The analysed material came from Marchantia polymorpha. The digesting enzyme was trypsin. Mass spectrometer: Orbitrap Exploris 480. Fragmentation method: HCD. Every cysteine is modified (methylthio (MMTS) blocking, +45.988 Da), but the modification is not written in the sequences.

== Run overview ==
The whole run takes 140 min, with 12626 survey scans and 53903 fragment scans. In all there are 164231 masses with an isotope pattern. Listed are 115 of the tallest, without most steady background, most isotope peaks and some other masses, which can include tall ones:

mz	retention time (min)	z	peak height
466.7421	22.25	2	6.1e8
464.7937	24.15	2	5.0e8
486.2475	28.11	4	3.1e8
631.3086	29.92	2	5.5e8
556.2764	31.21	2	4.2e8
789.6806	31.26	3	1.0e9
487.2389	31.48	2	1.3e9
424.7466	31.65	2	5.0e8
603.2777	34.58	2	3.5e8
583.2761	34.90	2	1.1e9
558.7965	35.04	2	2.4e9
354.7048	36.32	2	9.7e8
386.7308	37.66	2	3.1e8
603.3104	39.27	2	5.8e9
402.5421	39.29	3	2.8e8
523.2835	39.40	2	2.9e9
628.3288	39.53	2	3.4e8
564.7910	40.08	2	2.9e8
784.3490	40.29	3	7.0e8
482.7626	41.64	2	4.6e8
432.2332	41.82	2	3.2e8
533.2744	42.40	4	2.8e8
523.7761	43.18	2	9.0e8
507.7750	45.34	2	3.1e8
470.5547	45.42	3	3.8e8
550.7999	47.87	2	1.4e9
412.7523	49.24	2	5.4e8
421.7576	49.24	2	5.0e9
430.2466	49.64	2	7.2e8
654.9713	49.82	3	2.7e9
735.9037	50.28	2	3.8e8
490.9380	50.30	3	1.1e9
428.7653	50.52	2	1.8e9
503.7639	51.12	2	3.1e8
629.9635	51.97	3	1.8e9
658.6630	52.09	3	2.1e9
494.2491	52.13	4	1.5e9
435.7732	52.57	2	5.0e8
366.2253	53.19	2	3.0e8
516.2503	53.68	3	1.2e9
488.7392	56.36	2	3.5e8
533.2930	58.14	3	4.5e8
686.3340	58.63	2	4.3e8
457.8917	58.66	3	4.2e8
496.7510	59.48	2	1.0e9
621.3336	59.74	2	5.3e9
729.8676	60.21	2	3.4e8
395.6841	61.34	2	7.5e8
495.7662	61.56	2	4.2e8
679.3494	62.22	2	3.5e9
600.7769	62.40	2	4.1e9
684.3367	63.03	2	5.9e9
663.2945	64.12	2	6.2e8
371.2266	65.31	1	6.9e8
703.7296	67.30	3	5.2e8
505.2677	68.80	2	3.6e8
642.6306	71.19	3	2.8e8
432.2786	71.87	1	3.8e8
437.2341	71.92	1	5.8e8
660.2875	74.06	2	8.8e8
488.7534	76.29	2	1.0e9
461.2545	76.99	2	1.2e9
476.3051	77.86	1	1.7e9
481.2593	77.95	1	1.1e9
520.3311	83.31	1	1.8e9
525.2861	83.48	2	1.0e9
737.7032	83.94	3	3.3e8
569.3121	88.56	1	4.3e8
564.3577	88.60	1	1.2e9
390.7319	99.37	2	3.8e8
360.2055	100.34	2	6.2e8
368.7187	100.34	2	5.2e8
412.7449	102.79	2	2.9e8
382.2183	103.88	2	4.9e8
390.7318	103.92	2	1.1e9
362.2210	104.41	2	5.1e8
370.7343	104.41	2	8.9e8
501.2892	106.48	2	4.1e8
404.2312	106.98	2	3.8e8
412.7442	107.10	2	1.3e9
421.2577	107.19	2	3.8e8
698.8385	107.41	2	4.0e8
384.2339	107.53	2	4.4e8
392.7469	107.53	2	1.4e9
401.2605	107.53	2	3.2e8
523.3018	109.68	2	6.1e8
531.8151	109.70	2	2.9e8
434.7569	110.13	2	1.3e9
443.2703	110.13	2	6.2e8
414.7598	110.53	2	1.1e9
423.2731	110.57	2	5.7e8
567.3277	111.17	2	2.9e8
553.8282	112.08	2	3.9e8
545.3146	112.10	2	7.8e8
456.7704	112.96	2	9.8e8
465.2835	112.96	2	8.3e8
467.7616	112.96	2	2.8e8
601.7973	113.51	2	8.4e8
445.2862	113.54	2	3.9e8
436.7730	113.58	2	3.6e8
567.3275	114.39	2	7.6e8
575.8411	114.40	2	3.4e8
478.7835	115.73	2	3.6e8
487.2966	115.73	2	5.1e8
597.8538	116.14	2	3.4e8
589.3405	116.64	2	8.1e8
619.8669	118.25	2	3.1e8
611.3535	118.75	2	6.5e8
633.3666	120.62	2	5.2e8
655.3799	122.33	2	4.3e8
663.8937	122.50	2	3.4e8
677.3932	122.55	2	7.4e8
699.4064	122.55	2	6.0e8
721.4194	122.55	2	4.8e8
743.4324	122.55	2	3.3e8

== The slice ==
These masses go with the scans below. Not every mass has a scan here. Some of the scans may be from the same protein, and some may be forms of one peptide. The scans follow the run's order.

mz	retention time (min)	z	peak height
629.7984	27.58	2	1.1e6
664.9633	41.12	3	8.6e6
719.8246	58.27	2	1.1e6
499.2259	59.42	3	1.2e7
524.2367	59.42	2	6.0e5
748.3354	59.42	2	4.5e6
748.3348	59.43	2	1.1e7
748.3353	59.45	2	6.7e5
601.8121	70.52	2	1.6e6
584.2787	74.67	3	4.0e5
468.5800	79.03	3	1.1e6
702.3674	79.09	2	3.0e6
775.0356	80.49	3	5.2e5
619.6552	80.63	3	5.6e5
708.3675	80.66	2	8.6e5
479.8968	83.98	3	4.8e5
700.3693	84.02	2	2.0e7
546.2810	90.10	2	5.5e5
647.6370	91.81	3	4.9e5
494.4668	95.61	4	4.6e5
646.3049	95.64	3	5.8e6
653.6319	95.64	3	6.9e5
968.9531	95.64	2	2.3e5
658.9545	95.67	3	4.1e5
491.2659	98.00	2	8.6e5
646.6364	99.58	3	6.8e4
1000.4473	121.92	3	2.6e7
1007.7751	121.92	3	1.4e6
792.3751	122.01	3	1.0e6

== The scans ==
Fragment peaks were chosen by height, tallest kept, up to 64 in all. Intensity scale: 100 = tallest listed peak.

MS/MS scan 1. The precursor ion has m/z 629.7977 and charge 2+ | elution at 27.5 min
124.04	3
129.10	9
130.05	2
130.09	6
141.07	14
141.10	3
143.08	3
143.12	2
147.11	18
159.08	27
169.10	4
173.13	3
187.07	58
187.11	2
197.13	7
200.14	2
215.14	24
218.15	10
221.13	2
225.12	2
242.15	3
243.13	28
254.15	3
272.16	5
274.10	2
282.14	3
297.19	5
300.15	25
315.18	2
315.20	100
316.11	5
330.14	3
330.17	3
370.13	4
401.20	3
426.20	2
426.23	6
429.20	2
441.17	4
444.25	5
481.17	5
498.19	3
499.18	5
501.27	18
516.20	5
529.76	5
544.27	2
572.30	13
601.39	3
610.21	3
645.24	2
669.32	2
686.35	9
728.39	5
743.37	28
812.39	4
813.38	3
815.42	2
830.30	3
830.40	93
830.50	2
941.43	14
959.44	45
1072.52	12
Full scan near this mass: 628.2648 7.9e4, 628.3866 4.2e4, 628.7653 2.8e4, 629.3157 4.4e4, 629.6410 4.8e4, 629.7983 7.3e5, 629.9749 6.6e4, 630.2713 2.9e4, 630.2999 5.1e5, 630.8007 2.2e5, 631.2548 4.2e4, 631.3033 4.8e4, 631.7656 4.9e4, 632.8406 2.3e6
Identified fragments: 147.11 [y1] | 218.15 [y2] | 315.20 [y3] | 444.25 [y4] | 501.27 [y5] | 572.30 [y6] | 686.35 [y7] | 743.37 [y8] | 830.40 [y9] | 959.44 [y10] | 1072.52 [y11] | 187.07 [b2] | 300.15 [b3] | 429.20 [b4] | 129.10 [y1-18] | 130.09 [y1-17] | 200.14 [y2-18] | 297.19 [y3-18] | 426.23 [y4-18] | 669.32 [y7-17] | 812.39 [y9-18] | 813.38 [y9-17] | 941.43 [y10-18] | 282.14 [b3-18] | 159.08 [a2] | 272.16 [a3] | 401.20 [a4] | 141.10 [internal PA-28] | 169.10 [internal PA] | 215.14 [internal EL-28] | 225.12 [internal EL-18] | 243.13 [internal EL] | 274.10 [internal ESG] | 330.14 [internal SGNA] | 330.17 [internal LES]
Potential peptides: {"GELESGNAGEPAK": "99%"}

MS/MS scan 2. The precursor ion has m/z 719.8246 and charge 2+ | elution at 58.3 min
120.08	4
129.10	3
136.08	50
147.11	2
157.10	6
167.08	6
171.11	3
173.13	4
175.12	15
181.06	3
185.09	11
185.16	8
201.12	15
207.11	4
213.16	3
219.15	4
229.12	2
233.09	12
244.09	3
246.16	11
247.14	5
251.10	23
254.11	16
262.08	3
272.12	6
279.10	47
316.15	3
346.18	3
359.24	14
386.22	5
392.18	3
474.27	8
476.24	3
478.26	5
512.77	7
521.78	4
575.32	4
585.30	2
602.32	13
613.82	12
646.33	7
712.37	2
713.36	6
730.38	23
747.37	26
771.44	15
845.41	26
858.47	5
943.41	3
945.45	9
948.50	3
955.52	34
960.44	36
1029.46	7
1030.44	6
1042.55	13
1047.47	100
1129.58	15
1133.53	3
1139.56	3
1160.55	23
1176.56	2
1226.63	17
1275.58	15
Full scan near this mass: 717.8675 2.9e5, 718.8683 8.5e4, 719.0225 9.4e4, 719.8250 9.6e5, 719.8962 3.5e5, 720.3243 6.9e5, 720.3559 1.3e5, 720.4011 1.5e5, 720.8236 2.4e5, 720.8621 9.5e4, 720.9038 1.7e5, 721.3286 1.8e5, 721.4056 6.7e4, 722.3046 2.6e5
Identified fragments: 175.12 [y1] | 246.16 [y2] | 359.24 [y3] | 474.27 [y4] | 602.32 [y5] | 730.38 [y6] | 845.41 [y7] | 960.44 [y8] | 1047.47 [y9] | 1160.55 [y10] | 1275.58 [y11] | 279.10 [b2] | 392.18 [b3] | 585.30 [y5-17] | 712.37 [y6-18] | 713.36 [y6-17] | 943.41 [y8-17] | 1029.46 [y9-18] | 1030.44 [y9-17] | 251.10 [a2] | 173.13 [internal IS-28] | 201.12 [internal IS] | 229.12 [internal DI] | 244.09 [internal DQ] | 316.15 [internal DIS] | 136.08 [imm. Y]
Potential peptides: {"YDISDDQQDIAR": "99%"}

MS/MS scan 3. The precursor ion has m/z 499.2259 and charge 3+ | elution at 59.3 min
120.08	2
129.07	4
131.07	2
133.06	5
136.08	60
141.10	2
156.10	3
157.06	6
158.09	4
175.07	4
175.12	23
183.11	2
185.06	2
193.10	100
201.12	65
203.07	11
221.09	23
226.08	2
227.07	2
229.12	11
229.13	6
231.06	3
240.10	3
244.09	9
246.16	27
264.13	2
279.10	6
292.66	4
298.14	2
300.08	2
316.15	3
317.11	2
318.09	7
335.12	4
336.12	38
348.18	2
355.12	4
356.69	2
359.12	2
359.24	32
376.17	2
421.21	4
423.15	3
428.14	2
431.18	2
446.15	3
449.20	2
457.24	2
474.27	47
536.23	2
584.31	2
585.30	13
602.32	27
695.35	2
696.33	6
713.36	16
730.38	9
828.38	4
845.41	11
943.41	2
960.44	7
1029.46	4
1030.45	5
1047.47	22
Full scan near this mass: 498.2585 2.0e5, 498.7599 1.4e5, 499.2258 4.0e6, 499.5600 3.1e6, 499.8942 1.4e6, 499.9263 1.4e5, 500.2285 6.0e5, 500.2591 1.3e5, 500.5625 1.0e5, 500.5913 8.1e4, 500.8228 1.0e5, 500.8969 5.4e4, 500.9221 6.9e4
Compared with scan 2, this peptide measures about 57.02 Da heavier. Shared peaks include scan 2's y2, y3, y4, y5, y6, y7, y8 and y9. Moved by the same mass: that scan's b2 to 336.12 (b3 here), b3 to 449.20 (b4 here).
Identified fragments: 175.12 [y1] | 246.16 [y2] | 359.24 [y3] | 474.27 [y4] | 602.32 [y5] | 730.38 [y6] | 845.41 [y7] | 960.44 [y8] | 1047.47 [y9] | 221.09 [b2] | 336.12 [b3] | 449.20 [b4] | 536.23 [b5] | 158.09 [y1-17] | 229.13 [y2-17] | 457.24 [y4-17] | 584.31 [y5-18] | 585.30 [y5-17] | 292.66 [y5-18^2+] | 713.36 [y6-17] | 356.69 [y6-18^2+] | 828.38 [y7-17] | 943.41 [y8-17] | 1029.46 [y9-18] | 1030.45 [y9-17] | 193.10 [a2] | 421.21 [a4] | 175.07 [internal SD-28] | 183.11 [internal IS-18] | 185.06 [internal SD-18] | 201.12 [internal IS] | 203.07 [internal SD] | 229.12 [internal DI] | 231.06 [internal DD] | 244.09 [internal DQ] | 279.10 [internal YD] | 298.14 [internal DIS-18] | 300.08 [internal SDD-18] | 316.15 [internal DIS] | 318.09 [internal SDD] | 359.12 [internal DDQ] | 431.18 [internal DISD] | 446.15 [internal SDDQ] | 136.08 [imm. Y]
Potential peptides: {"GYDISDDQQDIAR": "99%"}

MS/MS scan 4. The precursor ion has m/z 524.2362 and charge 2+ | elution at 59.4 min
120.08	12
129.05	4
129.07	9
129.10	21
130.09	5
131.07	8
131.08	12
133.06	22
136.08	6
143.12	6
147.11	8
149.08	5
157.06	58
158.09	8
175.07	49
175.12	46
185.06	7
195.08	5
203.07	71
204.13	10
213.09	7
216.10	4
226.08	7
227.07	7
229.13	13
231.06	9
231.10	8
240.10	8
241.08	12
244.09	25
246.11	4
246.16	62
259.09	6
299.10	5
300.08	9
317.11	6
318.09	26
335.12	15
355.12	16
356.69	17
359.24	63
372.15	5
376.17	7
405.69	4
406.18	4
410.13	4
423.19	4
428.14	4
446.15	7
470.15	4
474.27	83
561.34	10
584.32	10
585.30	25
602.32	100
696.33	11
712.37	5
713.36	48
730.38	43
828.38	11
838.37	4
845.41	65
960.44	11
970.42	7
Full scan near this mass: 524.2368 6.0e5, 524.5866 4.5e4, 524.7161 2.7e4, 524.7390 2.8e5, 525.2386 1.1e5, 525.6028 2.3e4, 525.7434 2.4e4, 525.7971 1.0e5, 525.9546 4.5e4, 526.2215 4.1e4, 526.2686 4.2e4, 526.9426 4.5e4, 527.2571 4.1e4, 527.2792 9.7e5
Relative to scan 2, the neutral mass is about 391.18 Da lighter. The peaks in common include scan 2's y1, y2, y3, y4, y5, y6, y7 and y8.
Identified fragments: 175.12 [y1] | 246.16 [y2] | 359.24 [y3] | 474.27 [y4] | 602.32 [y5] | 730.38 [y6] | 845.41 [y7] | 960.44 [y8] | 203.07 [b2] | 318.09 [b3] | 446.15 [b4] | 158.09 [y1-17] | 229.13 [y2-17] | 584.32 [y5-18] | 585.30 [y5-17] | 712.37 [y6-18] | 713.36 [y6-17] | 356.69 [y6-18^2+] | 828.38 [y7-17] | 185.06 [b2-18] | 300.08 [b3-18] | 428.14 [b4-18] | 175.07 [a2] | 216.10 [internal DQ-28] | 231.06 [internal DD] | 244.09 [internal DQ] | 372.15 [internal DQQ]
Potential peptides: {"SDDQQDIAR": "99%"}

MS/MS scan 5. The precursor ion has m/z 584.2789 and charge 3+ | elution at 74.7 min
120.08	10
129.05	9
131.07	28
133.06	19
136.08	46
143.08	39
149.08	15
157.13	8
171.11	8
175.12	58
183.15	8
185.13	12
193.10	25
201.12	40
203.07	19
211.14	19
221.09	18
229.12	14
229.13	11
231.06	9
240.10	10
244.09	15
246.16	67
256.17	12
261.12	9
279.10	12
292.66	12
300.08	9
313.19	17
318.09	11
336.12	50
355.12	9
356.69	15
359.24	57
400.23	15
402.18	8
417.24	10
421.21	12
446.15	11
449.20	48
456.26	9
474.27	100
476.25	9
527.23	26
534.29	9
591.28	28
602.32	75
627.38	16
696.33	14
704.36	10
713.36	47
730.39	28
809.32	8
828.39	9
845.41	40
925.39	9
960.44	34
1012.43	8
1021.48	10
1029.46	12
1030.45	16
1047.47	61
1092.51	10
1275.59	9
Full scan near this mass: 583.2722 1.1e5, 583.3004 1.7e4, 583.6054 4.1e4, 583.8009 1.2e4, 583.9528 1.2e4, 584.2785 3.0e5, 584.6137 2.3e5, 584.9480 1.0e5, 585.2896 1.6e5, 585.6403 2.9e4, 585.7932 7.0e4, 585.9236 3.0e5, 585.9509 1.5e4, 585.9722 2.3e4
Against scan 3, the neutral mass is about 255.16 Da heavier. Recurring here: scan 3's y2, y3, y4, y5, y6, y7, y8 and y9. Shifted by that mass: scan 3's b2 to 476.25 (b5 here), b3 to 591.28 (b6 here), b4 to 704.36 (b7 here).
Identified fragments: 175.12 [y1] | 246.16 [y2] | 359.24 [y3] | 474.27 [y4] | 602.32 [y5] | 730.39 [y6] | 845.41 [y7] | 960.44 [y8] | 1047.47 [y9] | 1275.59 [y11] | 143.08 [b2] | 256.17 [b3] | 313.19 [b4] | 476.25 [b5] | 591.28 [b6] | 704.36 [b7] | 229.13 [y2-17] | 456.26 [y4-18] | 292.66 [y5-18^2+] | 713.36 [y6-17] | 356.69 [y6-18^2+] | 828.39 [y7-17] | 1029.46 [y9-18] | 1030.45 [y9-17] | 157.13 [internal AL-28] | 171.11 [internal LG] | 185.13 [internal AL] | 193.10 [internal GY-28] | 201.12 [internal IS] | 203.07 [internal SD] | 221.09 [internal GY] | 229.12 [internal DI] | 231.06 [internal DD] | 244.09 [internal DQ] | 279.10 [internal YD] | 300.08 [internal SDD-18] | 318.09 [internal SDD] | 336.12 [internal GYD] | 446.15 [internal SDDQ] | 449.20 [internal LGYD] | 136.08 [imm. Y]
Potential peptides: {"AALGYDISDDQQDIAR": "99%"}

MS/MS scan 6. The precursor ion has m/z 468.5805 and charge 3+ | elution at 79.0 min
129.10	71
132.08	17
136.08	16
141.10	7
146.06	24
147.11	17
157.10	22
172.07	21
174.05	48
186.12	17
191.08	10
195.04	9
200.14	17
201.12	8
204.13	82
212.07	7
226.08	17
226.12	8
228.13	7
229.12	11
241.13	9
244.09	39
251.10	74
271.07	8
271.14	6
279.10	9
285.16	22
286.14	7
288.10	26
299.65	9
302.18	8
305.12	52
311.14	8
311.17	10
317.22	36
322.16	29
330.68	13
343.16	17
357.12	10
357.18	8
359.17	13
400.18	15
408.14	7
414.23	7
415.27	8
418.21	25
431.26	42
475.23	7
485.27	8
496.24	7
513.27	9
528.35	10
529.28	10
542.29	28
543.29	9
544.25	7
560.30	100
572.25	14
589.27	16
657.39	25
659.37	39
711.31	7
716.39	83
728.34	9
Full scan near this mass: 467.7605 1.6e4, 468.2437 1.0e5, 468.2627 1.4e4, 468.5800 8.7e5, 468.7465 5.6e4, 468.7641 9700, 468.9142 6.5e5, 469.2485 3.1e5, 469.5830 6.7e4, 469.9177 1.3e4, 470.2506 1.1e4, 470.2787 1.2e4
Identified fragments: 147.11 [y1] | 204.13 [y2] | 317.22 [y3] | 431.26 [y4] | 560.30 [y5] | 659.37 [y6] | 716.39 [y7] | 305.12 [b2] | 418.21 [b3] | 475.23 [b4] | 589.27 [b5] | 129.10 [y1-18] | 186.12 [y2-18] | 414.23 [y4-17] | 542.29 [y5-18] | 288.10 [b2-17] | 572.25 [b5-17] | 728.34 [b7-17] | 157.10 [internal VG] | 172.07 [internal GN] | 200.14 [internal NI-28] | 201.12 [internal VE-28] | 226.08 [internal EN-18] | 228.13 [internal NI] | 229.12 [internal VE] | 244.09 [internal EN] | 271.14 [internal GNV] | 285.16 [internal IGN] | 286.14 [internal GVE] | 343.16 [internal VEN] | 357.18 [internal ENI] | 400.18 [internal GVEN]
Potential peptides: {"NW[Trp->Kynurenin]IGNVGVENIGK": "90%"}

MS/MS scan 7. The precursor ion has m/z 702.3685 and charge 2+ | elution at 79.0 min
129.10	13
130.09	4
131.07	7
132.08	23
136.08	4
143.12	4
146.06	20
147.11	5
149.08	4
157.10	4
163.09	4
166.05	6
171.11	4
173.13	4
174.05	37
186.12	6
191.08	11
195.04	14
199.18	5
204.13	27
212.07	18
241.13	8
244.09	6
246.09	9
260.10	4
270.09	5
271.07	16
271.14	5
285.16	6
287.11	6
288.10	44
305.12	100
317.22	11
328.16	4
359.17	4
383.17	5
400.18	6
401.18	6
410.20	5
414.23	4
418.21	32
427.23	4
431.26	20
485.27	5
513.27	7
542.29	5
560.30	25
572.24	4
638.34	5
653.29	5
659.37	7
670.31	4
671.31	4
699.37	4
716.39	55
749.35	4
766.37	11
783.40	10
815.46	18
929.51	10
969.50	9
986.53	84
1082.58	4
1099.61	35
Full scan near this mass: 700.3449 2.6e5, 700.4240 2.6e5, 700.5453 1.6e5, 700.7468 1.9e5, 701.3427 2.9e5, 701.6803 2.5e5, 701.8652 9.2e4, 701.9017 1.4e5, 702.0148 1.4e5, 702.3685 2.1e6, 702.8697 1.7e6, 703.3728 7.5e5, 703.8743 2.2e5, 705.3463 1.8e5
The same neutral mass as scan 6, in a different charge state and at about the same time. The peaks in common include that scan's b3, y1, y2, y3, y4, y5, y6 and y7.
Identified fragments: 147.11 [y1] | 204.13 [y2] | 317.22 [y3] | 431.26 [y4] | 560.30 [y5] | 659.37 [y6] | 716.39 [y7] | 815.46 [y8] | 929.51 [y9] | 986.53 [y10] | 1099.61 [y11] | 305.12 [b2] | 418.21 [b3] | 129.10 [y1-18] | 130.09 [y1-17] | 186.12 [y2-18] | 414.23 [y4-17] | 542.29 [y5-18] | 699.37 [y7-17] | 969.50 [y10-17] | 1082.58 [y11-17] | 287.11 [b2-18] | 288.10 [b2-17] | 401.18 [b3-17] | 572.24 [b5-17] | 671.31 [b6-17] | 143.12 [internal IG-28] | 157.10 [internal VG] | 171.11 [internal IG] | 244.09 [internal EN] | 271.14 [internal GNV] | 285.16 [internal IGN] | 328.16 [internal GNVG] | 400.18 [internal GVEN]
Potential peptides: {"NW[Trp->Kynurenin]IGNVGVENIGK": "85%"}

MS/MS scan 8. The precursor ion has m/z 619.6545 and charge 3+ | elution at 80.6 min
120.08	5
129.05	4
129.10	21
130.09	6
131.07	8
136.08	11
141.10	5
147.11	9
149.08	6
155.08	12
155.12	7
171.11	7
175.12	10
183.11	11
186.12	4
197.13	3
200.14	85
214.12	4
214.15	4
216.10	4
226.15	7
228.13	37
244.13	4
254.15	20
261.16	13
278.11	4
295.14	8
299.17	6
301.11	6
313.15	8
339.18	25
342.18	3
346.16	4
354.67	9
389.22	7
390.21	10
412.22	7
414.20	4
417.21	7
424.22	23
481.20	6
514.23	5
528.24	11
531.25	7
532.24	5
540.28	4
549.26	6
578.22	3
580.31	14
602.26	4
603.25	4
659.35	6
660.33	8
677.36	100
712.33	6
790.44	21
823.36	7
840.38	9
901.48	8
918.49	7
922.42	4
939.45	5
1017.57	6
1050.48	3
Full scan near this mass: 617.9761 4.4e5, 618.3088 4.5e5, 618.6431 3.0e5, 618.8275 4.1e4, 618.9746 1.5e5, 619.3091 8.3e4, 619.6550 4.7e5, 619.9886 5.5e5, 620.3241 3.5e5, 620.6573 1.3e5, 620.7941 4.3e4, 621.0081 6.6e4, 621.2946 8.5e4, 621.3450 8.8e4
Identified fragments: 147.11 [y1] | 261.16 [y2] | 424.22 [y3] | 580.31 [y5] | 677.36 [y6] | 339.18 [y6^2+] | 790.44 [y7] | 918.49 [y8] | 1017.57 [y9] | 228.13 [b2] | 299.17 [b3] | 414.20 [b4] | 528.24 [b5] | 840.38 [b8] | 939.45 [b9] | 129.10 [y1-18] | 130.09 [y1-17] | 244.13 [y2-17] | 660.33 [y6-17] | 901.48 [y8-17] | 823.36 [b8-17] | 922.42 [b9-17] | 1050.48 [b10-17] | 200.14 [a2] | 155.08 [internal PG] | 186.12 [internal NV-28] | 214.12 [internal NV] | 216.10 [internal TN] | 254.15 [internal PGV] | 278.11 [internal YN] | 295.14 [internal NPT-18] | 301.11 [internal ADN] | 313.15 [internal NPT] | 342.18 [internal NVQ] | 412.22 [internal PTNV] | 417.21 [internal PGVY] | 531.25 [internal PGVYN] | 540.28 [internal PTNVQ] | 136.08 [imm. Y]
Potential peptides: {"NIADNPTNVQLPGVYNK": "99%"}

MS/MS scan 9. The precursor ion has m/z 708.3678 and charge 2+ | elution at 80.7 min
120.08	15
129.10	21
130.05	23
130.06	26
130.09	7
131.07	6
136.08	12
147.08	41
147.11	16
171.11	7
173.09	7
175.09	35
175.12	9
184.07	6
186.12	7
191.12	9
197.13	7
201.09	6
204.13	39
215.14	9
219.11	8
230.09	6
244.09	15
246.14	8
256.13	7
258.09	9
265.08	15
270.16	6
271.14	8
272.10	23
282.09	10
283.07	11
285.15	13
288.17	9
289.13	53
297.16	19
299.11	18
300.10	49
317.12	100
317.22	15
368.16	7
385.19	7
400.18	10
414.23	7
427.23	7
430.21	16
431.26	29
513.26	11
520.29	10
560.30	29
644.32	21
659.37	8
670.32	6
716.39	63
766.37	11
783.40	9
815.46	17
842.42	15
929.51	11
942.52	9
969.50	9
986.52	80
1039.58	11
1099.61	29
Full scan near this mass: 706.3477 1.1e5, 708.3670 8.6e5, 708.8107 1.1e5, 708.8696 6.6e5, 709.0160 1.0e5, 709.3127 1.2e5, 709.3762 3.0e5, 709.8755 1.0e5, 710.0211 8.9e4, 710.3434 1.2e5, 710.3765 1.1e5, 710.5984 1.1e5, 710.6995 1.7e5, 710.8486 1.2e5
Relative to scan 7, this peptide measures about 12.00 Da heavier. The peaks in common include that scan's y4, y5, y6, y7, y8, y9, y10 and y11. Shifted by that mass: that scan's b2 to 317.12, b3 to 430.21.
Identified fragments: 147.11 [y1] | 204.13 [y2] | 317.22 [y3] | 431.26 [y4] | 560.30 [y5] | 659.37 [y6] | 716.39 [y7] | 815.46 [y8] | 929.51 [y9] | 986.52 [y10] | 1099.61 [y11] | 317.12 [b2] | 430.21 [b3] | 129.10 [y1-18] | 130.09 [y1-17] | 186.12 [y2-18] | 414.23 [y4-17] | 969.50 [y10-17] | 299.11 [b2-18] | 300.10 [b2-17] | 289.13 [a2] | 171.11 [internal IG] | 244.09 [internal EN] | 271.14 [internal GNV] | 285.15 [internal IGN] | 400.18 [internal GVEN]
Potential peptides: {"NW[Oxidation]IGNVGVENIGK": "75%"}

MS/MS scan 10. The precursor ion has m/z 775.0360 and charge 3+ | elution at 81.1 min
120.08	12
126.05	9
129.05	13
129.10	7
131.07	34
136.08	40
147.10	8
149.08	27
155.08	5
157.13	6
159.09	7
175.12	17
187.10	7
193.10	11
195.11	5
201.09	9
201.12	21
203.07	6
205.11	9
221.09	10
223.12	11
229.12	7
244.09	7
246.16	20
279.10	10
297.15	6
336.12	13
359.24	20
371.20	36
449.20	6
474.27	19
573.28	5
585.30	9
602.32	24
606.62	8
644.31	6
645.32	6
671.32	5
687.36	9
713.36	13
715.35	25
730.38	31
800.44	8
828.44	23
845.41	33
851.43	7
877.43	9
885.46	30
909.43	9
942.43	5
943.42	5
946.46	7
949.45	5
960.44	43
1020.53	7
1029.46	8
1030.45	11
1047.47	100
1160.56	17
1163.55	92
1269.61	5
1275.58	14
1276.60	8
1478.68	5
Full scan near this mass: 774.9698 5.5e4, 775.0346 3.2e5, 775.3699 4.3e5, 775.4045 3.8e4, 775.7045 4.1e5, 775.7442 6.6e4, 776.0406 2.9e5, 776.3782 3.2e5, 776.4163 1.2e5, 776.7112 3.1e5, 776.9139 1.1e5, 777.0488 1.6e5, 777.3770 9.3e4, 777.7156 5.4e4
Against scan 5, this peptide measures about 572.27 Da heavier. Recurring here: scan 5's y3, y4, y5, y6, y7, y8, y9 and y11. Shifted by that mass: scan 5's b2 to 715.35 (b6 here), b3 to 828.44 (b7 here), b4 to 885.46 (b8 here), b6 to 1163.55 (b10 here).
Identified fragments: 175.12 [y1] | 246.16 [y2] | 359.24 [y3] | 474.27 [y4] | 602.32 [y5] | 730.38 [y6] | 845.41 [y7] | 960.44 [y8] | 1047.47 [y9] | 1160.56 [y10] | 1275.58 [y11] | 371.20 [b3] | 573.28 [b4] | 644.31 [b5] | 715.35 [b6] | 828.44 [b7] | 885.46 [b8] | 1163.55 [b10] | 1478.68 [b13] | 585.30 [y5-17] | 713.36 [y6-17] | 942.43 [y8-18] | 943.42 [y8-17] | 1029.46 [y9-18] | 687.36 [a6] | 800.44 [a7] | 193.10 [internal GY-28] | 201.12 [internal IS] | 203.07 [internal SD] | 221.09 [internal GY] | 229.12 [internal DI] | 244.09 [internal DQ] | 279.10 [internal YD] | 336.12 [internal GYD] | 449.20 [internal LGYD] | 136.08 [imm. Y] | 159.09 [imm. W]
Potential peptides: {"VDRW[Oxidation]AALGYDISDDQQDIAR": "70%"}

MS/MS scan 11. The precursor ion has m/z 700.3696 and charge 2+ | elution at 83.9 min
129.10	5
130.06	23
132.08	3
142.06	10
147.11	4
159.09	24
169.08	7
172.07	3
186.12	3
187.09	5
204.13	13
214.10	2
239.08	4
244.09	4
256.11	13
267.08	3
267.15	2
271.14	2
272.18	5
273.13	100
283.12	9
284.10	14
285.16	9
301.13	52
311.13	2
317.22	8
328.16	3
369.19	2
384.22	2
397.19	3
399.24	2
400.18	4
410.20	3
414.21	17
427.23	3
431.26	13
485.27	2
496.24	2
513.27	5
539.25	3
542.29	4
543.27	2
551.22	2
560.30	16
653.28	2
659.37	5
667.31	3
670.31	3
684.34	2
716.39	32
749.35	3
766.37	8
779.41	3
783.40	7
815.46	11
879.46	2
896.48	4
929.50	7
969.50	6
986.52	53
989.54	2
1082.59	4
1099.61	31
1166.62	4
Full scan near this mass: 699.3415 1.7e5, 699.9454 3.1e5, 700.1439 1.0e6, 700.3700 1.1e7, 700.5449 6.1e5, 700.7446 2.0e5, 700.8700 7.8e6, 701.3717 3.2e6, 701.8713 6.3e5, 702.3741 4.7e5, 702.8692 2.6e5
Compared with scan 6, this peptide measures about 4.00 Da lighter. The peaks in common include scan 6's y1, y2, y3, y4, y5, y6 and y7. Shifted by that mass: that scan's b2 to 301.13, b3 to 414.21.
Identified fragments: 147.11 [y1] | 204.13 [y2] | 317.22 [y3] | 431.26 [y4] | 560.30 [y5] | 659.37 [y6] | 716.39 [y7] | 815.46 [y8] | 929.50 [y9] | 986.52 [y10] | 1099.61 [y11] | 301.13 [b2] | 414.21 [b3] | 684.34 [b6] | 129.10 [y1-18] | 186.12 [y2-18] | 542.29 [y5-18] | 543.27 [y5-17] | 969.50 [y10-17] | 1082.59 [y11-17] | 283.12 [b2-18] | 284.10 [b2-17] | 397.19 [b3-17] | 667.31 [b6-17] | 273.13 [a2] | 172.07 [internal GN] | 244.09 [internal EN] | 271.14 [internal GNV] | 285.16 [internal IGN] | 328.16 [internal GNVG] | 384.22 [internal IGNV] | 400.18 [internal GVEN] | 159.09 [imm. W]
Potential peptides: {"NWIGNVGVENIGK": "99%"}

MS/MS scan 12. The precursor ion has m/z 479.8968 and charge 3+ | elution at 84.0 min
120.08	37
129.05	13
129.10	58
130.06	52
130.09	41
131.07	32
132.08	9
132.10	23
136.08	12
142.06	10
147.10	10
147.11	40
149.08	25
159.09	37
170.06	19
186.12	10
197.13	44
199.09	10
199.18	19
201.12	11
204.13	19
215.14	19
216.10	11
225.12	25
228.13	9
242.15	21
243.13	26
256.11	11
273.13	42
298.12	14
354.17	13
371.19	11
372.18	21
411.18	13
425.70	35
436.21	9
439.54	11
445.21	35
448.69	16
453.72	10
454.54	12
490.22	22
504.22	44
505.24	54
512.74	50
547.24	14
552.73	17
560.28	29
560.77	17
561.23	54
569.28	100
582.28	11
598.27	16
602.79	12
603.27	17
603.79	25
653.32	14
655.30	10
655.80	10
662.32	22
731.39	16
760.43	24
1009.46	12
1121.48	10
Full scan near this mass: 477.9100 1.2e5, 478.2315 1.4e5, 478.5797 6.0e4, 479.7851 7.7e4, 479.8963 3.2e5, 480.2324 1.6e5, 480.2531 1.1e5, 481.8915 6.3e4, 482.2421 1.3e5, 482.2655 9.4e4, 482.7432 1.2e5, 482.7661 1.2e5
Identified fragments: 147.11 [y1] | 204.13 [y2] | 512.74 [y10^2+] | 569.28 [y11^2+] | 662.32 [y12^2+] | 1121.48 [b10] | 129.10 [y1-18] | 130.09 [y1-17] | 186.12 [y2-18] | 560.28 [y11-18^2+] | 560.77 [y11-17^2+] | 653.32 [y12-18^2+] | 273.13 [a2] | 159.09 [imm. W]
Potential peptides: {"NWIGNVGVENIGK with a calcium ion in place of two protons (+37.947 Da); the site is not settled": "90%"}

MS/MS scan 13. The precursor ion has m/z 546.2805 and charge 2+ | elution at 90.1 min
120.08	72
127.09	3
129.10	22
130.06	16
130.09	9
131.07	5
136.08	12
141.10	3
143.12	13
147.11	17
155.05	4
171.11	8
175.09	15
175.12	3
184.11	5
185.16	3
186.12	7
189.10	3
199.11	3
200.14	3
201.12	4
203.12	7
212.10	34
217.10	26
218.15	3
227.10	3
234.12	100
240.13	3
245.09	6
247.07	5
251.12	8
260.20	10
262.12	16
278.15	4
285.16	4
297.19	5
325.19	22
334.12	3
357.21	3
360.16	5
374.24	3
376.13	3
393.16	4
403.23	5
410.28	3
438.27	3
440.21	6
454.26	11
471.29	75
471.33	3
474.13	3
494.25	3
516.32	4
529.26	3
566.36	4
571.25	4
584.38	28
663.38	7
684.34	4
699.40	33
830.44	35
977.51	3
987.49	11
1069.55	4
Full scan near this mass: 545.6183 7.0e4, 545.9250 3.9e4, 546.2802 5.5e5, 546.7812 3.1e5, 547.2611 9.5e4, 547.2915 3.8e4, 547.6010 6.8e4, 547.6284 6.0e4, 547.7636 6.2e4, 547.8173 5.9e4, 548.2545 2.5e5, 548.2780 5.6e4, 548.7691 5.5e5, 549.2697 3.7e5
Identified fragments: 147.11 [y1] | 260.20 [y2] | 374.24 [y3] | 471.29 [y4] | 584.38 [y5] | 699.40 [y6] | 830.44 [y7] | 977.51 [y8] | 262.12 [b2] | 393.16 [b3] | 129.10 [y1-18] | 130.09 [y1-17] | 357.21 [y3-17] | 454.26 [y4-17] | 245.09 [b2-17] | 376.13 [b3-17] | 234.12 [a2] | 184.11 [internal PN-28] | 212.10 [internal PN] | 247.07 [internal MD] | 325.19 [internal LPN] | 360.16 [internal MDL] | 438.27 [internal LPNI] | 440.21 [internal DLPN] | 120.08 [imm. F]
Potential peptides: {"NFMDLPNIK": "99%"}

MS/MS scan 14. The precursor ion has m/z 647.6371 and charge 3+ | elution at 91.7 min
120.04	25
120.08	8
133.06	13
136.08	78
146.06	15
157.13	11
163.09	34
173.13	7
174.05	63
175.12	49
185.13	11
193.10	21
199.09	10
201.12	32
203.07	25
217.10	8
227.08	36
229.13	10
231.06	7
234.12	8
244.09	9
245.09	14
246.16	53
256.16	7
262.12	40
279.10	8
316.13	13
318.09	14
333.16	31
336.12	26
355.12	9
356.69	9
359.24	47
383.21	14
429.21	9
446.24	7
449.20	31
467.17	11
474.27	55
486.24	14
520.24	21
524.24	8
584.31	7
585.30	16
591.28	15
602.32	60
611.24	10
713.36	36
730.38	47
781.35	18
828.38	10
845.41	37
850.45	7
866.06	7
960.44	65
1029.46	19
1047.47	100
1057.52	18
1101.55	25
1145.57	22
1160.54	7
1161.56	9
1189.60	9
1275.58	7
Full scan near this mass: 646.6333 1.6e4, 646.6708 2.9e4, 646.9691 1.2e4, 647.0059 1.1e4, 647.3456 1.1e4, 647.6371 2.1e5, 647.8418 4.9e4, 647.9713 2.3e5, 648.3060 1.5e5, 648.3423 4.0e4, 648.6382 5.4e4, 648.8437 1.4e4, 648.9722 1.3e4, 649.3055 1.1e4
Relative to scan 5, the neutral mass is about 190.07 Da heavier. Recurring here: that scan's y3, y4, y5, y6, y7, y8, y9 and y11. Shifted by that mass: that scan's b2 to 333.16 (b3 here), b3 to 446.24 (b4 here), b6 to 781.35 (b7 here).
Identified fragments: 175.12 [y1] | 246.16 [y2] | 359.24 [y3] | 474.27 [y4] | 602.32 [y5] | 730.38 [y6] | 845.41 [y7] | 960.44 [y8] | 1047.47 [y9] | 524.24 [y9^2+] | 1160.54 [y10] | 1275.58 [y11] | 262.12 [b2] | 333.16 [b3] | 446.24 [b4] | 781.35 [b7] | 229.13 [y2-17] | 584.31 [y5-18] | 585.30 [y5-17] | 713.36 [y6-17] | 356.69 [y6-18^2+] | 828.38 [y7-17] | 1029.46 [y9-18] | 163.09 [a1] | 234.12 [a2] | 157.13 [internal AL-28] | 173.13 [internal IS-28] | 185.13 [internal AL] | 201.12 [internal IS] | 203.07 [internal SD] | 231.06 [internal DD] | 244.09 [internal DQ] | 256.16 [internal AAL] | 279.10 [internal YD] | 318.09 [internal SDD] | 336.12 [internal GYD] | 449.20 [internal LGYD] | 136.08 [imm. Y]
Potential peptides: {"W[Trp->Kynurenin]AALGYDISDDQQDIAR": "90%"}

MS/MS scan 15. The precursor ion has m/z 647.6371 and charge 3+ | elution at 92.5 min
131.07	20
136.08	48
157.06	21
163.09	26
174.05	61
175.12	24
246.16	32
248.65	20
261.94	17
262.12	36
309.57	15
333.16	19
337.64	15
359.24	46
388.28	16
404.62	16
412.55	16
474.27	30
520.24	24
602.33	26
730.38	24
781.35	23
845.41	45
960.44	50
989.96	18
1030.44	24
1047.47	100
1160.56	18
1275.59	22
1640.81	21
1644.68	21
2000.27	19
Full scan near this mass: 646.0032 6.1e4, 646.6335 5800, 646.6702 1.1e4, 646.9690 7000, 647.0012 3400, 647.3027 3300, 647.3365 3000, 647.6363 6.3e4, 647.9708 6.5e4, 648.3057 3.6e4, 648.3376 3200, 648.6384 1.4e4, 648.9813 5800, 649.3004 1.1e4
Same precursor as scan 14. Recurring here: that scan's y4, y5, y6, y7, y8, y9, y10 and y11.
Identified fragments: 175.12 [y1] | 246.16 [y2] | 359.24 [y3] | 474.27 [y4] | 602.33 [y5] | 730.38 [y6] | 845.41 [y7] | 960.44 [y8] | 1047.47 [y9] | 1160.56 [y10] | 1275.59 [y11] | 262.12 [b2] | 333.16 [b3] | 781.35 [b7] | 1030.44 [y9-17] | 163.09 [a1] | 136.08 [imm. Y]
Potential peptides: {"W[Trp->Kynurenin]AALGYDISDDQQDIAR": "90%"}

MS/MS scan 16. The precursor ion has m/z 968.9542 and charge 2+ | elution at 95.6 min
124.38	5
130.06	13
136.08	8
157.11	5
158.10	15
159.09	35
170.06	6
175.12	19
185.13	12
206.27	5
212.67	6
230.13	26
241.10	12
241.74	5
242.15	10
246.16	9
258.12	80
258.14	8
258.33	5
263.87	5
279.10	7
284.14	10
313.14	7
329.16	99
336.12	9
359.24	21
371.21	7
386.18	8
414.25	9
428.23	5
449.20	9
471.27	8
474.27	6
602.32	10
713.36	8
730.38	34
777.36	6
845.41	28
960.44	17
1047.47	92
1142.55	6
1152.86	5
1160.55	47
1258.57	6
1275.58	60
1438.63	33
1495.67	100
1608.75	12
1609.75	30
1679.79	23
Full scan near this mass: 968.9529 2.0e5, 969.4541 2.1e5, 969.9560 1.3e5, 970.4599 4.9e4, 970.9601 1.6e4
Relative to scan 14, the neutral mass is about 4.00 Da lighter. Recurring here: scan 14's y4, y5, y6, y7, y8, y9, y10 and y11. Shifted by that mass: that scan's b2 to 258.12, b3 to 329.16, b7 to 777.36.
Identified fragments: 175.12 [y1] | 246.16 [y2] | 359.24 [y3] | 474.27 [y4] | 602.32 [y5] | 730.38 [y6] | 845.41 [y7] | 960.44 [y8] | 1047.47 [y9] | 1160.55 [y10] | 1275.58 [y11] | 1438.63 [y12] | 1495.67 [y13] | 1608.75 [y14] | 1679.79 [y15] | 258.12 [b2] | 329.16 [b3] | 777.36 [b7] | 157.11 [y1-18] | 713.36 [y6-17] | 1142.55 [y10-18] | 1258.57 [y11-17] | 230.13 [a2] | 185.13 [internal AL] | 242.15 [internal ALG] | 279.10 [internal YD] | 336.12 [internal GYD] | 449.20 [internal LGYD] | 136.08 [imm. Y] | 159.09 [imm. W]
Potential peptides: {"WAALGYDISDDQQDIAR": "99%"}

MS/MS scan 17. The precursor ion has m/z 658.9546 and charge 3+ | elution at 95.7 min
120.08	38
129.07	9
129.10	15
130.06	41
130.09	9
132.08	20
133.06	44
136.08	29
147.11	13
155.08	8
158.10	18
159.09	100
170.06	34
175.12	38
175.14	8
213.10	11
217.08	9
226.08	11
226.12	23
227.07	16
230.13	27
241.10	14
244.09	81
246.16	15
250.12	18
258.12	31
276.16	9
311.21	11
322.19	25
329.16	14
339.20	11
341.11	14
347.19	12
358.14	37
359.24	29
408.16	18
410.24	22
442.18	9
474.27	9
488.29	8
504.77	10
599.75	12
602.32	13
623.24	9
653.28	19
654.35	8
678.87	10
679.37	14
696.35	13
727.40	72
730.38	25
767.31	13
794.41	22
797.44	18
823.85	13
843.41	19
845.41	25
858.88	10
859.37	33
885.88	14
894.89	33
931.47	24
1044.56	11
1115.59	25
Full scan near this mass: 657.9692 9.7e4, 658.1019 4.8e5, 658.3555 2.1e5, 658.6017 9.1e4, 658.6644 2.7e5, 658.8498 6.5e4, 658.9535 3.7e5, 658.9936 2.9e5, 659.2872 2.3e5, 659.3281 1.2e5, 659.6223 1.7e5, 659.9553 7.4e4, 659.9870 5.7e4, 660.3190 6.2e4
Compared with scan 16, this peptide measures about 37.95 Da heavier. Recurring here: scan 16's b3, y1, y2, y3, y4, y5, y6 and y7.
Identified fragments: 175.12 [y1] | 246.16 [y2] | 359.24 [y3] | 474.27 [y4] | 602.32 [y5] | 730.38 [y6] | 845.41 [y7] | 767.31 [y13^2+] | 823.85 [y14^2+] | 859.37 [y15^2+] | 894.89 [y16^2+] | 258.12 [b2] | 329.16 [b3] | 885.88 [y16-18^2+] | 230.13 [a2] | 653.28 [p-17^3+] | 136.08 [imm. Y] | 159.09 [imm. W]
Potential peptides: {"WAALGYDISDDQQDIAR with a calcium ion in place of two protons (+37.947 Da) (unlocalised)": "90%"}

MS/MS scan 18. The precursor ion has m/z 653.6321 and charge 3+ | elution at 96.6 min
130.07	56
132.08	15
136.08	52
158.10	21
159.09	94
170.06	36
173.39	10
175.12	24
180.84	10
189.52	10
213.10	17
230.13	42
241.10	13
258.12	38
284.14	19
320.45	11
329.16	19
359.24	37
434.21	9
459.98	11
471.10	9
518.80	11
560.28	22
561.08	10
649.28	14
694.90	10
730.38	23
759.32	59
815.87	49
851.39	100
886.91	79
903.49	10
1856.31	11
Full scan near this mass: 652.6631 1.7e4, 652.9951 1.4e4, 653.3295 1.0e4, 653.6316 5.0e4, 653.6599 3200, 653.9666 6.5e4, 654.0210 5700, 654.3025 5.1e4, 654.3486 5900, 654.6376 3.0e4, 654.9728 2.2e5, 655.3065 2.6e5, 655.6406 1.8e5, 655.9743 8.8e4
Relative to scan 16, the neutral mass is about 21.98 Da heavier. Recurring here: scan 16's b2, b3, y1, y3 and y6.
Identified fragments: 175.12 [y1] | 359.24 [y3] | 730.38 [y6] | 649.28 [y11^2+] | 759.32 [y13^2+] | 815.87 [y14^2+] | 851.39 [y15^2+] | 886.91 [y16^2+] | 258.12 [b2] | 329.16 [b3] | 230.13 [a2] | 136.08 [imm. Y] | 159.09 [imm. W]
Potential peptides: {"WAALGYDISDDQQDIAR with a sodium ion in place of a proton (+21.982 Da) (unlocalised)": "90%"}

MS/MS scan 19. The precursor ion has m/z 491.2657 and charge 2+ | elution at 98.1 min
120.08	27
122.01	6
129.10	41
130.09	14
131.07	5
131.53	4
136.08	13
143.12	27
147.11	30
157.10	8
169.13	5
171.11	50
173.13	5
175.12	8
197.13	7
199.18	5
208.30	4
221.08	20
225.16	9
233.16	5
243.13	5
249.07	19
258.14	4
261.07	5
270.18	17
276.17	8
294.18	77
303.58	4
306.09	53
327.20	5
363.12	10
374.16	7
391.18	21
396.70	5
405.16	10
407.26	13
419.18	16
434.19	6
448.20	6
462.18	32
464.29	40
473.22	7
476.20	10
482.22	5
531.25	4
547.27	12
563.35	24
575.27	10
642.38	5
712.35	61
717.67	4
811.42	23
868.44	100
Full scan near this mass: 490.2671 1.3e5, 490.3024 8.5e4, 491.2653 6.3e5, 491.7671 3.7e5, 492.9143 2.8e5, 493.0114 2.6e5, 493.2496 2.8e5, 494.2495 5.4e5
Identified fragments: 147.11 [y1] | 294.18 [y2] | 407.26 [y3] | 464.29 [y4] | 563.35 [y5] | 712.35 [y6] | 811.42 [y7] | 868.44 [y8] | 171.11 [b2] | 270.18 [b3] | 419.18 [b4] | 575.27 [b6] | 129.10 [y1-18] | 130.09 [y1-17] | 276.17 [y2-18] | 143.12 [a2] | 391.18 [a4] | 547.27 [a6] | 157.10 [internal GV] | 221.08 [internal VC-28] | 249.07 [internal VC] | 306.09 [internal GVC] | 405.16 [internal GVCV] | 120.08 [imm. F]
Potential peptides: {"IGVCVGIFK": "99%"}

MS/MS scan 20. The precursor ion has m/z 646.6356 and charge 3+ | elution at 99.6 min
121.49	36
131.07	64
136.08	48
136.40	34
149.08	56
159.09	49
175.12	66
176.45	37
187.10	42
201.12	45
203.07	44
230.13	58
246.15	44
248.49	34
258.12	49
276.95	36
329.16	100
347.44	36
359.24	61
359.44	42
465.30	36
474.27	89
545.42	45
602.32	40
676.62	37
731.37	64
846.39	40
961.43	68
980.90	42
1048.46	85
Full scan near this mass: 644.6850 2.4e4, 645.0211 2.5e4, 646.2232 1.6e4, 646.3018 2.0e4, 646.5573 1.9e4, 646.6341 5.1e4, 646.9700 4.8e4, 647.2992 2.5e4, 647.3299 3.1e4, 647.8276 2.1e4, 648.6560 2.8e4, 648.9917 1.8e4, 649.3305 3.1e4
Relative to scan 16, the neutral mass is about 0.99 Da heavier. The peaks in common include that scan's b2, b3, y1, y2, y3, y4 and y5. Moved by the same mass: that scan's y6 to 731.37, y7 to 846.39, y8 to 961.43, y9 to 1048.46.
Identified fragments: 175.12 [y1] | 246.15 [y2] | 359.24 [y3] | 474.27 [y4] | 602.32 [y5] | 731.37 [y6] | 846.39 [y7] | 961.43 [y8] | 1048.46 [y9] | 258.12 [b2] | 329.16 [b3] | 230.13 [a2] | 201.12 [internal IS] | 203.07 [internal SD] | 136.08 [imm. Y] | 159.09 [imm. W]
Potential peptides: {"WAALGYDISDDQ[Deamidated]QDIAR": "95%"}

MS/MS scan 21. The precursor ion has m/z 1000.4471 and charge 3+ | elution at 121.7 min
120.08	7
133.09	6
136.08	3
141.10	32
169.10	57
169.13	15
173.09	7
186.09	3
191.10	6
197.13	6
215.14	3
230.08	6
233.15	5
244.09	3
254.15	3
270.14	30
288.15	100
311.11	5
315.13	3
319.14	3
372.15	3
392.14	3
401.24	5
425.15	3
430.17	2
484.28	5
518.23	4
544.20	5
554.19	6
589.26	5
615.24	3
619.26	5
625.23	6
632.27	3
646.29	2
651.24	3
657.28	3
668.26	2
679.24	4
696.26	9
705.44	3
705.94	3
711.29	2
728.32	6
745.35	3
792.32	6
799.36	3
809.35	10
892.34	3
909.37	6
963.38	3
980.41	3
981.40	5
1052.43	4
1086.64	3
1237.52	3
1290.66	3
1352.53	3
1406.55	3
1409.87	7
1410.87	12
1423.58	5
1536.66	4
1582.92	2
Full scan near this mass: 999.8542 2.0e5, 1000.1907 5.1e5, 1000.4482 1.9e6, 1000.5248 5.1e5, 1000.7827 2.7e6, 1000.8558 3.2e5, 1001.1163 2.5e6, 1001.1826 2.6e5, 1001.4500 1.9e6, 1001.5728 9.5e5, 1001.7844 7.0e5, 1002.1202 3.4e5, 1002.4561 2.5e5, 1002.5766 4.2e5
Identified fragments: 191.10 [y2] | 288.15 [y3] | 484.28 [y5] | 311.11 [b2] | 425.15 [b3] | 554.19 [b4] | 625.23 [b5] | 696.26 [b6] | 809.35 [b7] | 981.40 [b9] | 1052.43 [b10] | 1237.52 [b12] | 1352.53 [b13] | 1423.58 [b14] | 1536.66 [b15] | 173.09 [y2-18] | 270.14 [y3-18] | 632.27 [b6-64] | 679.24 [b6-17] | 745.35 [b7-64] | 792.32 [b7-17] | 963.38 [b9-18] | 1406.55 [b14-17] | 141.10 [internal AP-28] | 169.10 [internal AP] | 169.13 [internal PV-28] | 186.09 [internal AN] | 197.13 [internal PV] | 244.09 [internal NE] | 315.13 [internal NEA] | 319.14 [internal GNF] | 372.15 [internal DANA] | 392.14 [internal FED] | 120.08 [imm. F] | 136.08 [imm. Y]
Potential peptides: {"YM[Oxidation]NEAALGDANADAIAQGNFFEDAPVPAT": "99%"}

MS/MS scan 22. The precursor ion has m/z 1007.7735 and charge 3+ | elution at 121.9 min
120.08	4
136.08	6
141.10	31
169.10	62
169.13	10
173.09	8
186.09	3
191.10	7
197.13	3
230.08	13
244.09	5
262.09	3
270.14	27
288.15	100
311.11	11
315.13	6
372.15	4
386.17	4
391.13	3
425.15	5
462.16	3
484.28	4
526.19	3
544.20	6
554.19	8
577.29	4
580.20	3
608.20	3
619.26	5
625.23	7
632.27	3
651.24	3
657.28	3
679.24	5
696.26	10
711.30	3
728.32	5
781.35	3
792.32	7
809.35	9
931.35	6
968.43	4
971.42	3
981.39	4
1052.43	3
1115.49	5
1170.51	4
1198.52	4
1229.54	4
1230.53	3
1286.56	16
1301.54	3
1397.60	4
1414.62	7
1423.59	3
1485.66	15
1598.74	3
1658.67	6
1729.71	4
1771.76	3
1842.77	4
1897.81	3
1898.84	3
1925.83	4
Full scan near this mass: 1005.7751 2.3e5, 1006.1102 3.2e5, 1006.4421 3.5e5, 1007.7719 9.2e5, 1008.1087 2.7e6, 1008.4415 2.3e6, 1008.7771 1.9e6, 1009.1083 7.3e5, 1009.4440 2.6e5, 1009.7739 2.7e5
Relative to scan 21, this peptide measures about 21.98 Da heavier. The peaks in common include that scan's b5, b6, b7, b9, b10, y2, y3 and y5.
Identified fragments: 191.10 [y2] | 288.15 [y3] | 484.28 [y5] | 968.43 [y9] | 1229.54 [y11] | 1286.56 [y12] | 1414.62 [y13] | 1485.66 [y14] | 1598.74 [y15] | 311.11 [b2] | 425.15 [b3] | 554.19 [b4] | 625.23 [b5] | 696.26 [b6] | 809.35 [b7] | 981.39 [b9] | 1052.43 [b10] | 173.09 [y2-18] | 270.14 [y3-18] | 1397.60 [y13-17] | 608.20 [b5-17] | 632.27 [b6-64] | 679.24 [b6-17] | 792.32 [b7-17] | 526.19 [a4] | 781.35 [a7] | 141.10 [internal AP-28] | 169.10 [internal AP] | 169.13 [internal PV-28] | 186.09 [internal AN] | 197.13 [internal PV] | 244.09 [internal NE] | 262.09 [internal M[Oxidation]N] | 315.13 [internal NEA] | 372.15 [internal DANA] | 386.17 [internal NEAA] | 391.13 [internal M[Oxidation]NE] | 462.16 [internal M[Oxidation]NEA] | 120.08 [imm. F] | 136.08 [imm. Y]
Potential peptides: {"YM[Oxidation]NEAALGDANADAIAQGNFFEDAPVPAT + a sodium ion in place of a proton (+21.982 Da) (site open)": "90%"}

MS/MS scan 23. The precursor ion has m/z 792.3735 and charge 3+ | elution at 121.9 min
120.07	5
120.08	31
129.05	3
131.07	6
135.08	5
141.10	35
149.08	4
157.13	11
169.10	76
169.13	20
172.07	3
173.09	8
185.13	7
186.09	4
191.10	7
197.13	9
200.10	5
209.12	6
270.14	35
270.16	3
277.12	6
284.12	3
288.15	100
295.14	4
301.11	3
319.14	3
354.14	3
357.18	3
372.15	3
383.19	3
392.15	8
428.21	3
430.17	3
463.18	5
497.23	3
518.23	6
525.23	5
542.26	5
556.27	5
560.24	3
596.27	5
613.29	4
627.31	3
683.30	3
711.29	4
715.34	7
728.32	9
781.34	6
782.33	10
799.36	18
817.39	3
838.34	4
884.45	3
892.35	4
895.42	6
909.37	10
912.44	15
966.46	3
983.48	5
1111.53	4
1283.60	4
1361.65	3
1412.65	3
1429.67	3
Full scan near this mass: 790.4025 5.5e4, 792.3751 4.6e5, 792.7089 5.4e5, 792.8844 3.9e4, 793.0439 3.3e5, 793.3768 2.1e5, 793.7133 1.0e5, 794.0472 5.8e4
Against scan 21, this peptide measures about 624.22 Da lighter. Recurring here: scan 21's y2 and y3. Shifted by that mass: that scan's b7 to 185.13 (b2 here), b9 to 357.18 (b4 here), b10 to 428.21 (b5 here), b12 to 613.29 (b7 here), b13 to 728.32 (b8 here).
Identified fragments: 120.07 [y1] | 191.10 [y2] | 288.15 [y3] | 185.13 [b2] | 357.18 [b4] | 428.21 [b5] | 542.26 [b6] | 613.29 [b7] | 728.32 [b8] | 799.36 [b9] | 912.44 [b10] | 983.48 [b11] | 1111.53 [b12] | 1429.67 [b15] | 173.09 [y2-18] | 270.14 [y3-18] | 525.23 [b6-17] | 596.27 [b7-17] | 711.29 [b8-17] | 781.34 [b9-18] | 782.33 [b9-17] | 895.42 [b10-17] | 966.46 [b11-17] | 1412.65 [b15-17] | 157.13 [a2] | 884.45 [a10] | 141.10 [internal AP-28] | 169.10 [internal AP] | 169.13 [internal PV-28] | 172.07 [internal GN] | 186.09 [internal AN] | 197.13 [internal PV] | 200.10 [internal AQ] | 277.12 [internal FE] | 284.12 [internal DAP] | 295.14 [internal FF] | 301.11 [internal DAN] | 319.14 [internal GNF] | 372.15 [internal DANA] | 383.19 [internal DAPV] | 392.15 [internal FED] | 463.18 [internal FEDA] | 120.08 [imm. F]
Potential peptides: {"ALGDANADAIAQGNFFEDAPVPAT": "99%"}

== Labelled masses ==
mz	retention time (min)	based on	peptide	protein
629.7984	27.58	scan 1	GELESGNAGEPAK	Ribulose bisphosphate carboxylase/oxygenase activase, chloroplastic (A0A176WIP6)
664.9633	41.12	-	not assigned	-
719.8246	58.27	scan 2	YDISDDQQDIAR	Ribulose bisphosphate carboxylase/oxygenase activase, chloroplastic (A0A176WIP6)
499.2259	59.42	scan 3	GYDISDDQQDIAR	Ribulose bisphosphate carboxylase/oxygenase activase, chloroplastic (A0A176WIP6)
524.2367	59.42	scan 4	SDDQQDIAR	Ribulose bisphosphate carboxylase/oxygenase activase, chloroplastic (A0A176WIP6)
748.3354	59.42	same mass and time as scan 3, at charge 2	GYDISDDQQDIAR	Ribulose bisphosphate carboxylase/oxygenase activase, chloroplastic (A0A176WIP6)
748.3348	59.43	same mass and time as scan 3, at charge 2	GYDISDDQQDIAR	Ribulose bisphosphate carboxylase/oxygenase activase, chloroplastic (A0A176WIP6)
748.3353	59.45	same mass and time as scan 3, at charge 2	GYDISDDQQDIAR	Ribulose bisphosphate carboxylase/oxygenase activase, chloroplastic (A0A176WIP6)
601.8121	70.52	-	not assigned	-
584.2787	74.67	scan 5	AALGYDISDDQQDIAR	Ribulose bisphosphate carboxylase/oxygenase activase, chloroplastic (A0A176WIP6)
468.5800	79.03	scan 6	NW[Trp->Kynurenin]IGNVGVENIGK	Ribulose bisphosphate carboxylase/oxygenase activase, chloroplastic (A0A176WIP6)
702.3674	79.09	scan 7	NW[Trp->Kynurenin]IGNVGVENIGK	Ribulose bisphosphate carboxylase/oxygenase activase, chloroplastic (A0A176WIP6)
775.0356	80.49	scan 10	VDRW[Oxidation]AALGYDISDDQQDIAR (uncertain)	Ribulose bisphosphate carboxylase/oxygenase activase, chloroplastic (A0A176WIP6), if the peptide is right
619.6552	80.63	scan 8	NIADNPTNVQLPGVYNK	Ribulose bisphosphate carboxylase/oxygenase activase, chloroplastic (A0A176WIP6)
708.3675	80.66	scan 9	NW[Oxidation]IGNVGVENIGK (uncertain)	Ribulose bisphosphate carboxylase/oxygenase activase, chloroplastic (A0A176WIP6), if the peptide is right
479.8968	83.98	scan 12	NWIGNVGVENIGK plus a calcium ion in place of two protons (+37.947 Da), site not determined	Ribulose bisphosphate carboxylase/oxygenase activase, chloroplastic (A0A176WIP6)
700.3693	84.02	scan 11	NWIGNVGVENIGK	Ribulose bisphosphate carboxylase/oxygenase activase, chloroplastic (A0A176WIP6)
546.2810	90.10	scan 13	NFMDLPNIK	Ribulose bisphosphate carboxylase/oxygenase activase, chloroplastic (A0A176WIP6)
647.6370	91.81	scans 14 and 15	W[Trp->Kynurenin]AALGYDISDDQQDIAR	Ribulose bisphosphate carboxylase/oxygenase activase, chloroplastic (A0A176WIP6)
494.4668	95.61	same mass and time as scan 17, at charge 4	WAALGYDISDDQQDIAR with a calcium ion in place of two protons (+37.947 Da) (unlocalised)	Ribulose bisphosphate carboxylase/oxygenase activase, chloroplastic (A0A176WIP6)
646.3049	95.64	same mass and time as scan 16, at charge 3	WAALGYDISDDQQDIAR	Ribulose bisphosphate carboxylase/oxygenase activase, chloroplastic (A0A176WIP6)
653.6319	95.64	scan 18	WAALGYDISDDQQDIAR with a sodium ion in place of a proton (+21.982 Da) (unlocalised)	Ribulose bisphosphate carboxylase/oxygenase activase, chloroplastic (A0A176WIP6)
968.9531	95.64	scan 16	WAALGYDISDDQQDIAR	Ribulose bisphosphate carboxylase/oxygenase activase, chloroplastic (A0A176WIP6)
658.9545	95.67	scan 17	WAALGYDISDDQQDIAR, carrying a calcium ion in place of two protons (+37.947 Da) at an undetermined site	Ribulose bisphosphate carboxylase/oxygenase activase, chloroplastic (A0A176WIP6)
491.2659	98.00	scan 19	IGVCVGIFK	Ribulose bisphosphate carboxylase/oxygenase activase, chloroplastic (A0A176WIP6)
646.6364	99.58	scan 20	WAALGYDISDDQ[Deamidated]QDIAR	Ribulose bisphosphate carboxylase/oxygenase activase, chloroplastic (A0A176WIP6)
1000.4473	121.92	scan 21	YM[Oxidation]NEAALGDANADAIAQGNFFEDAPVPAT	a variant or close relative of Ribulose bisphosphate carboxylase/oxygenase activase, chloroplastic (A0A176WIP6)
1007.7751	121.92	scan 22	YM[Oxidation]NEAALGDANADAIAQGNFFEDAPVPAT with a sodium ion in place of a proton (+21.982 Da); the site is not settled	a variant or close relative of Ribulose bisphosphate carboxylase/oxygenase activase, chloroplastic (A0A176WIP6)
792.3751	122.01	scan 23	ALGDANADAIAQGNFFEDAPVPAT	a variant or close relative of Ribulose bisphosphate carboxylase/oxygenase activase, chloroplastic (A0A176WIP6)

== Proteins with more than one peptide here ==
- Scans 1, 2, 3, 4, 5, 6, 7, 8, 11, 12, 13, 14, 15, 16, 17, 18, 19, 20, 21, 22 and 23: 12 peptides of Ribulose bisphosphate carboxylase/oxygenase activase, chloroplastic (AXG93_3242s1460, A0A176WIP6) or of its close relatives. Scans 9 and 10 may belong here too.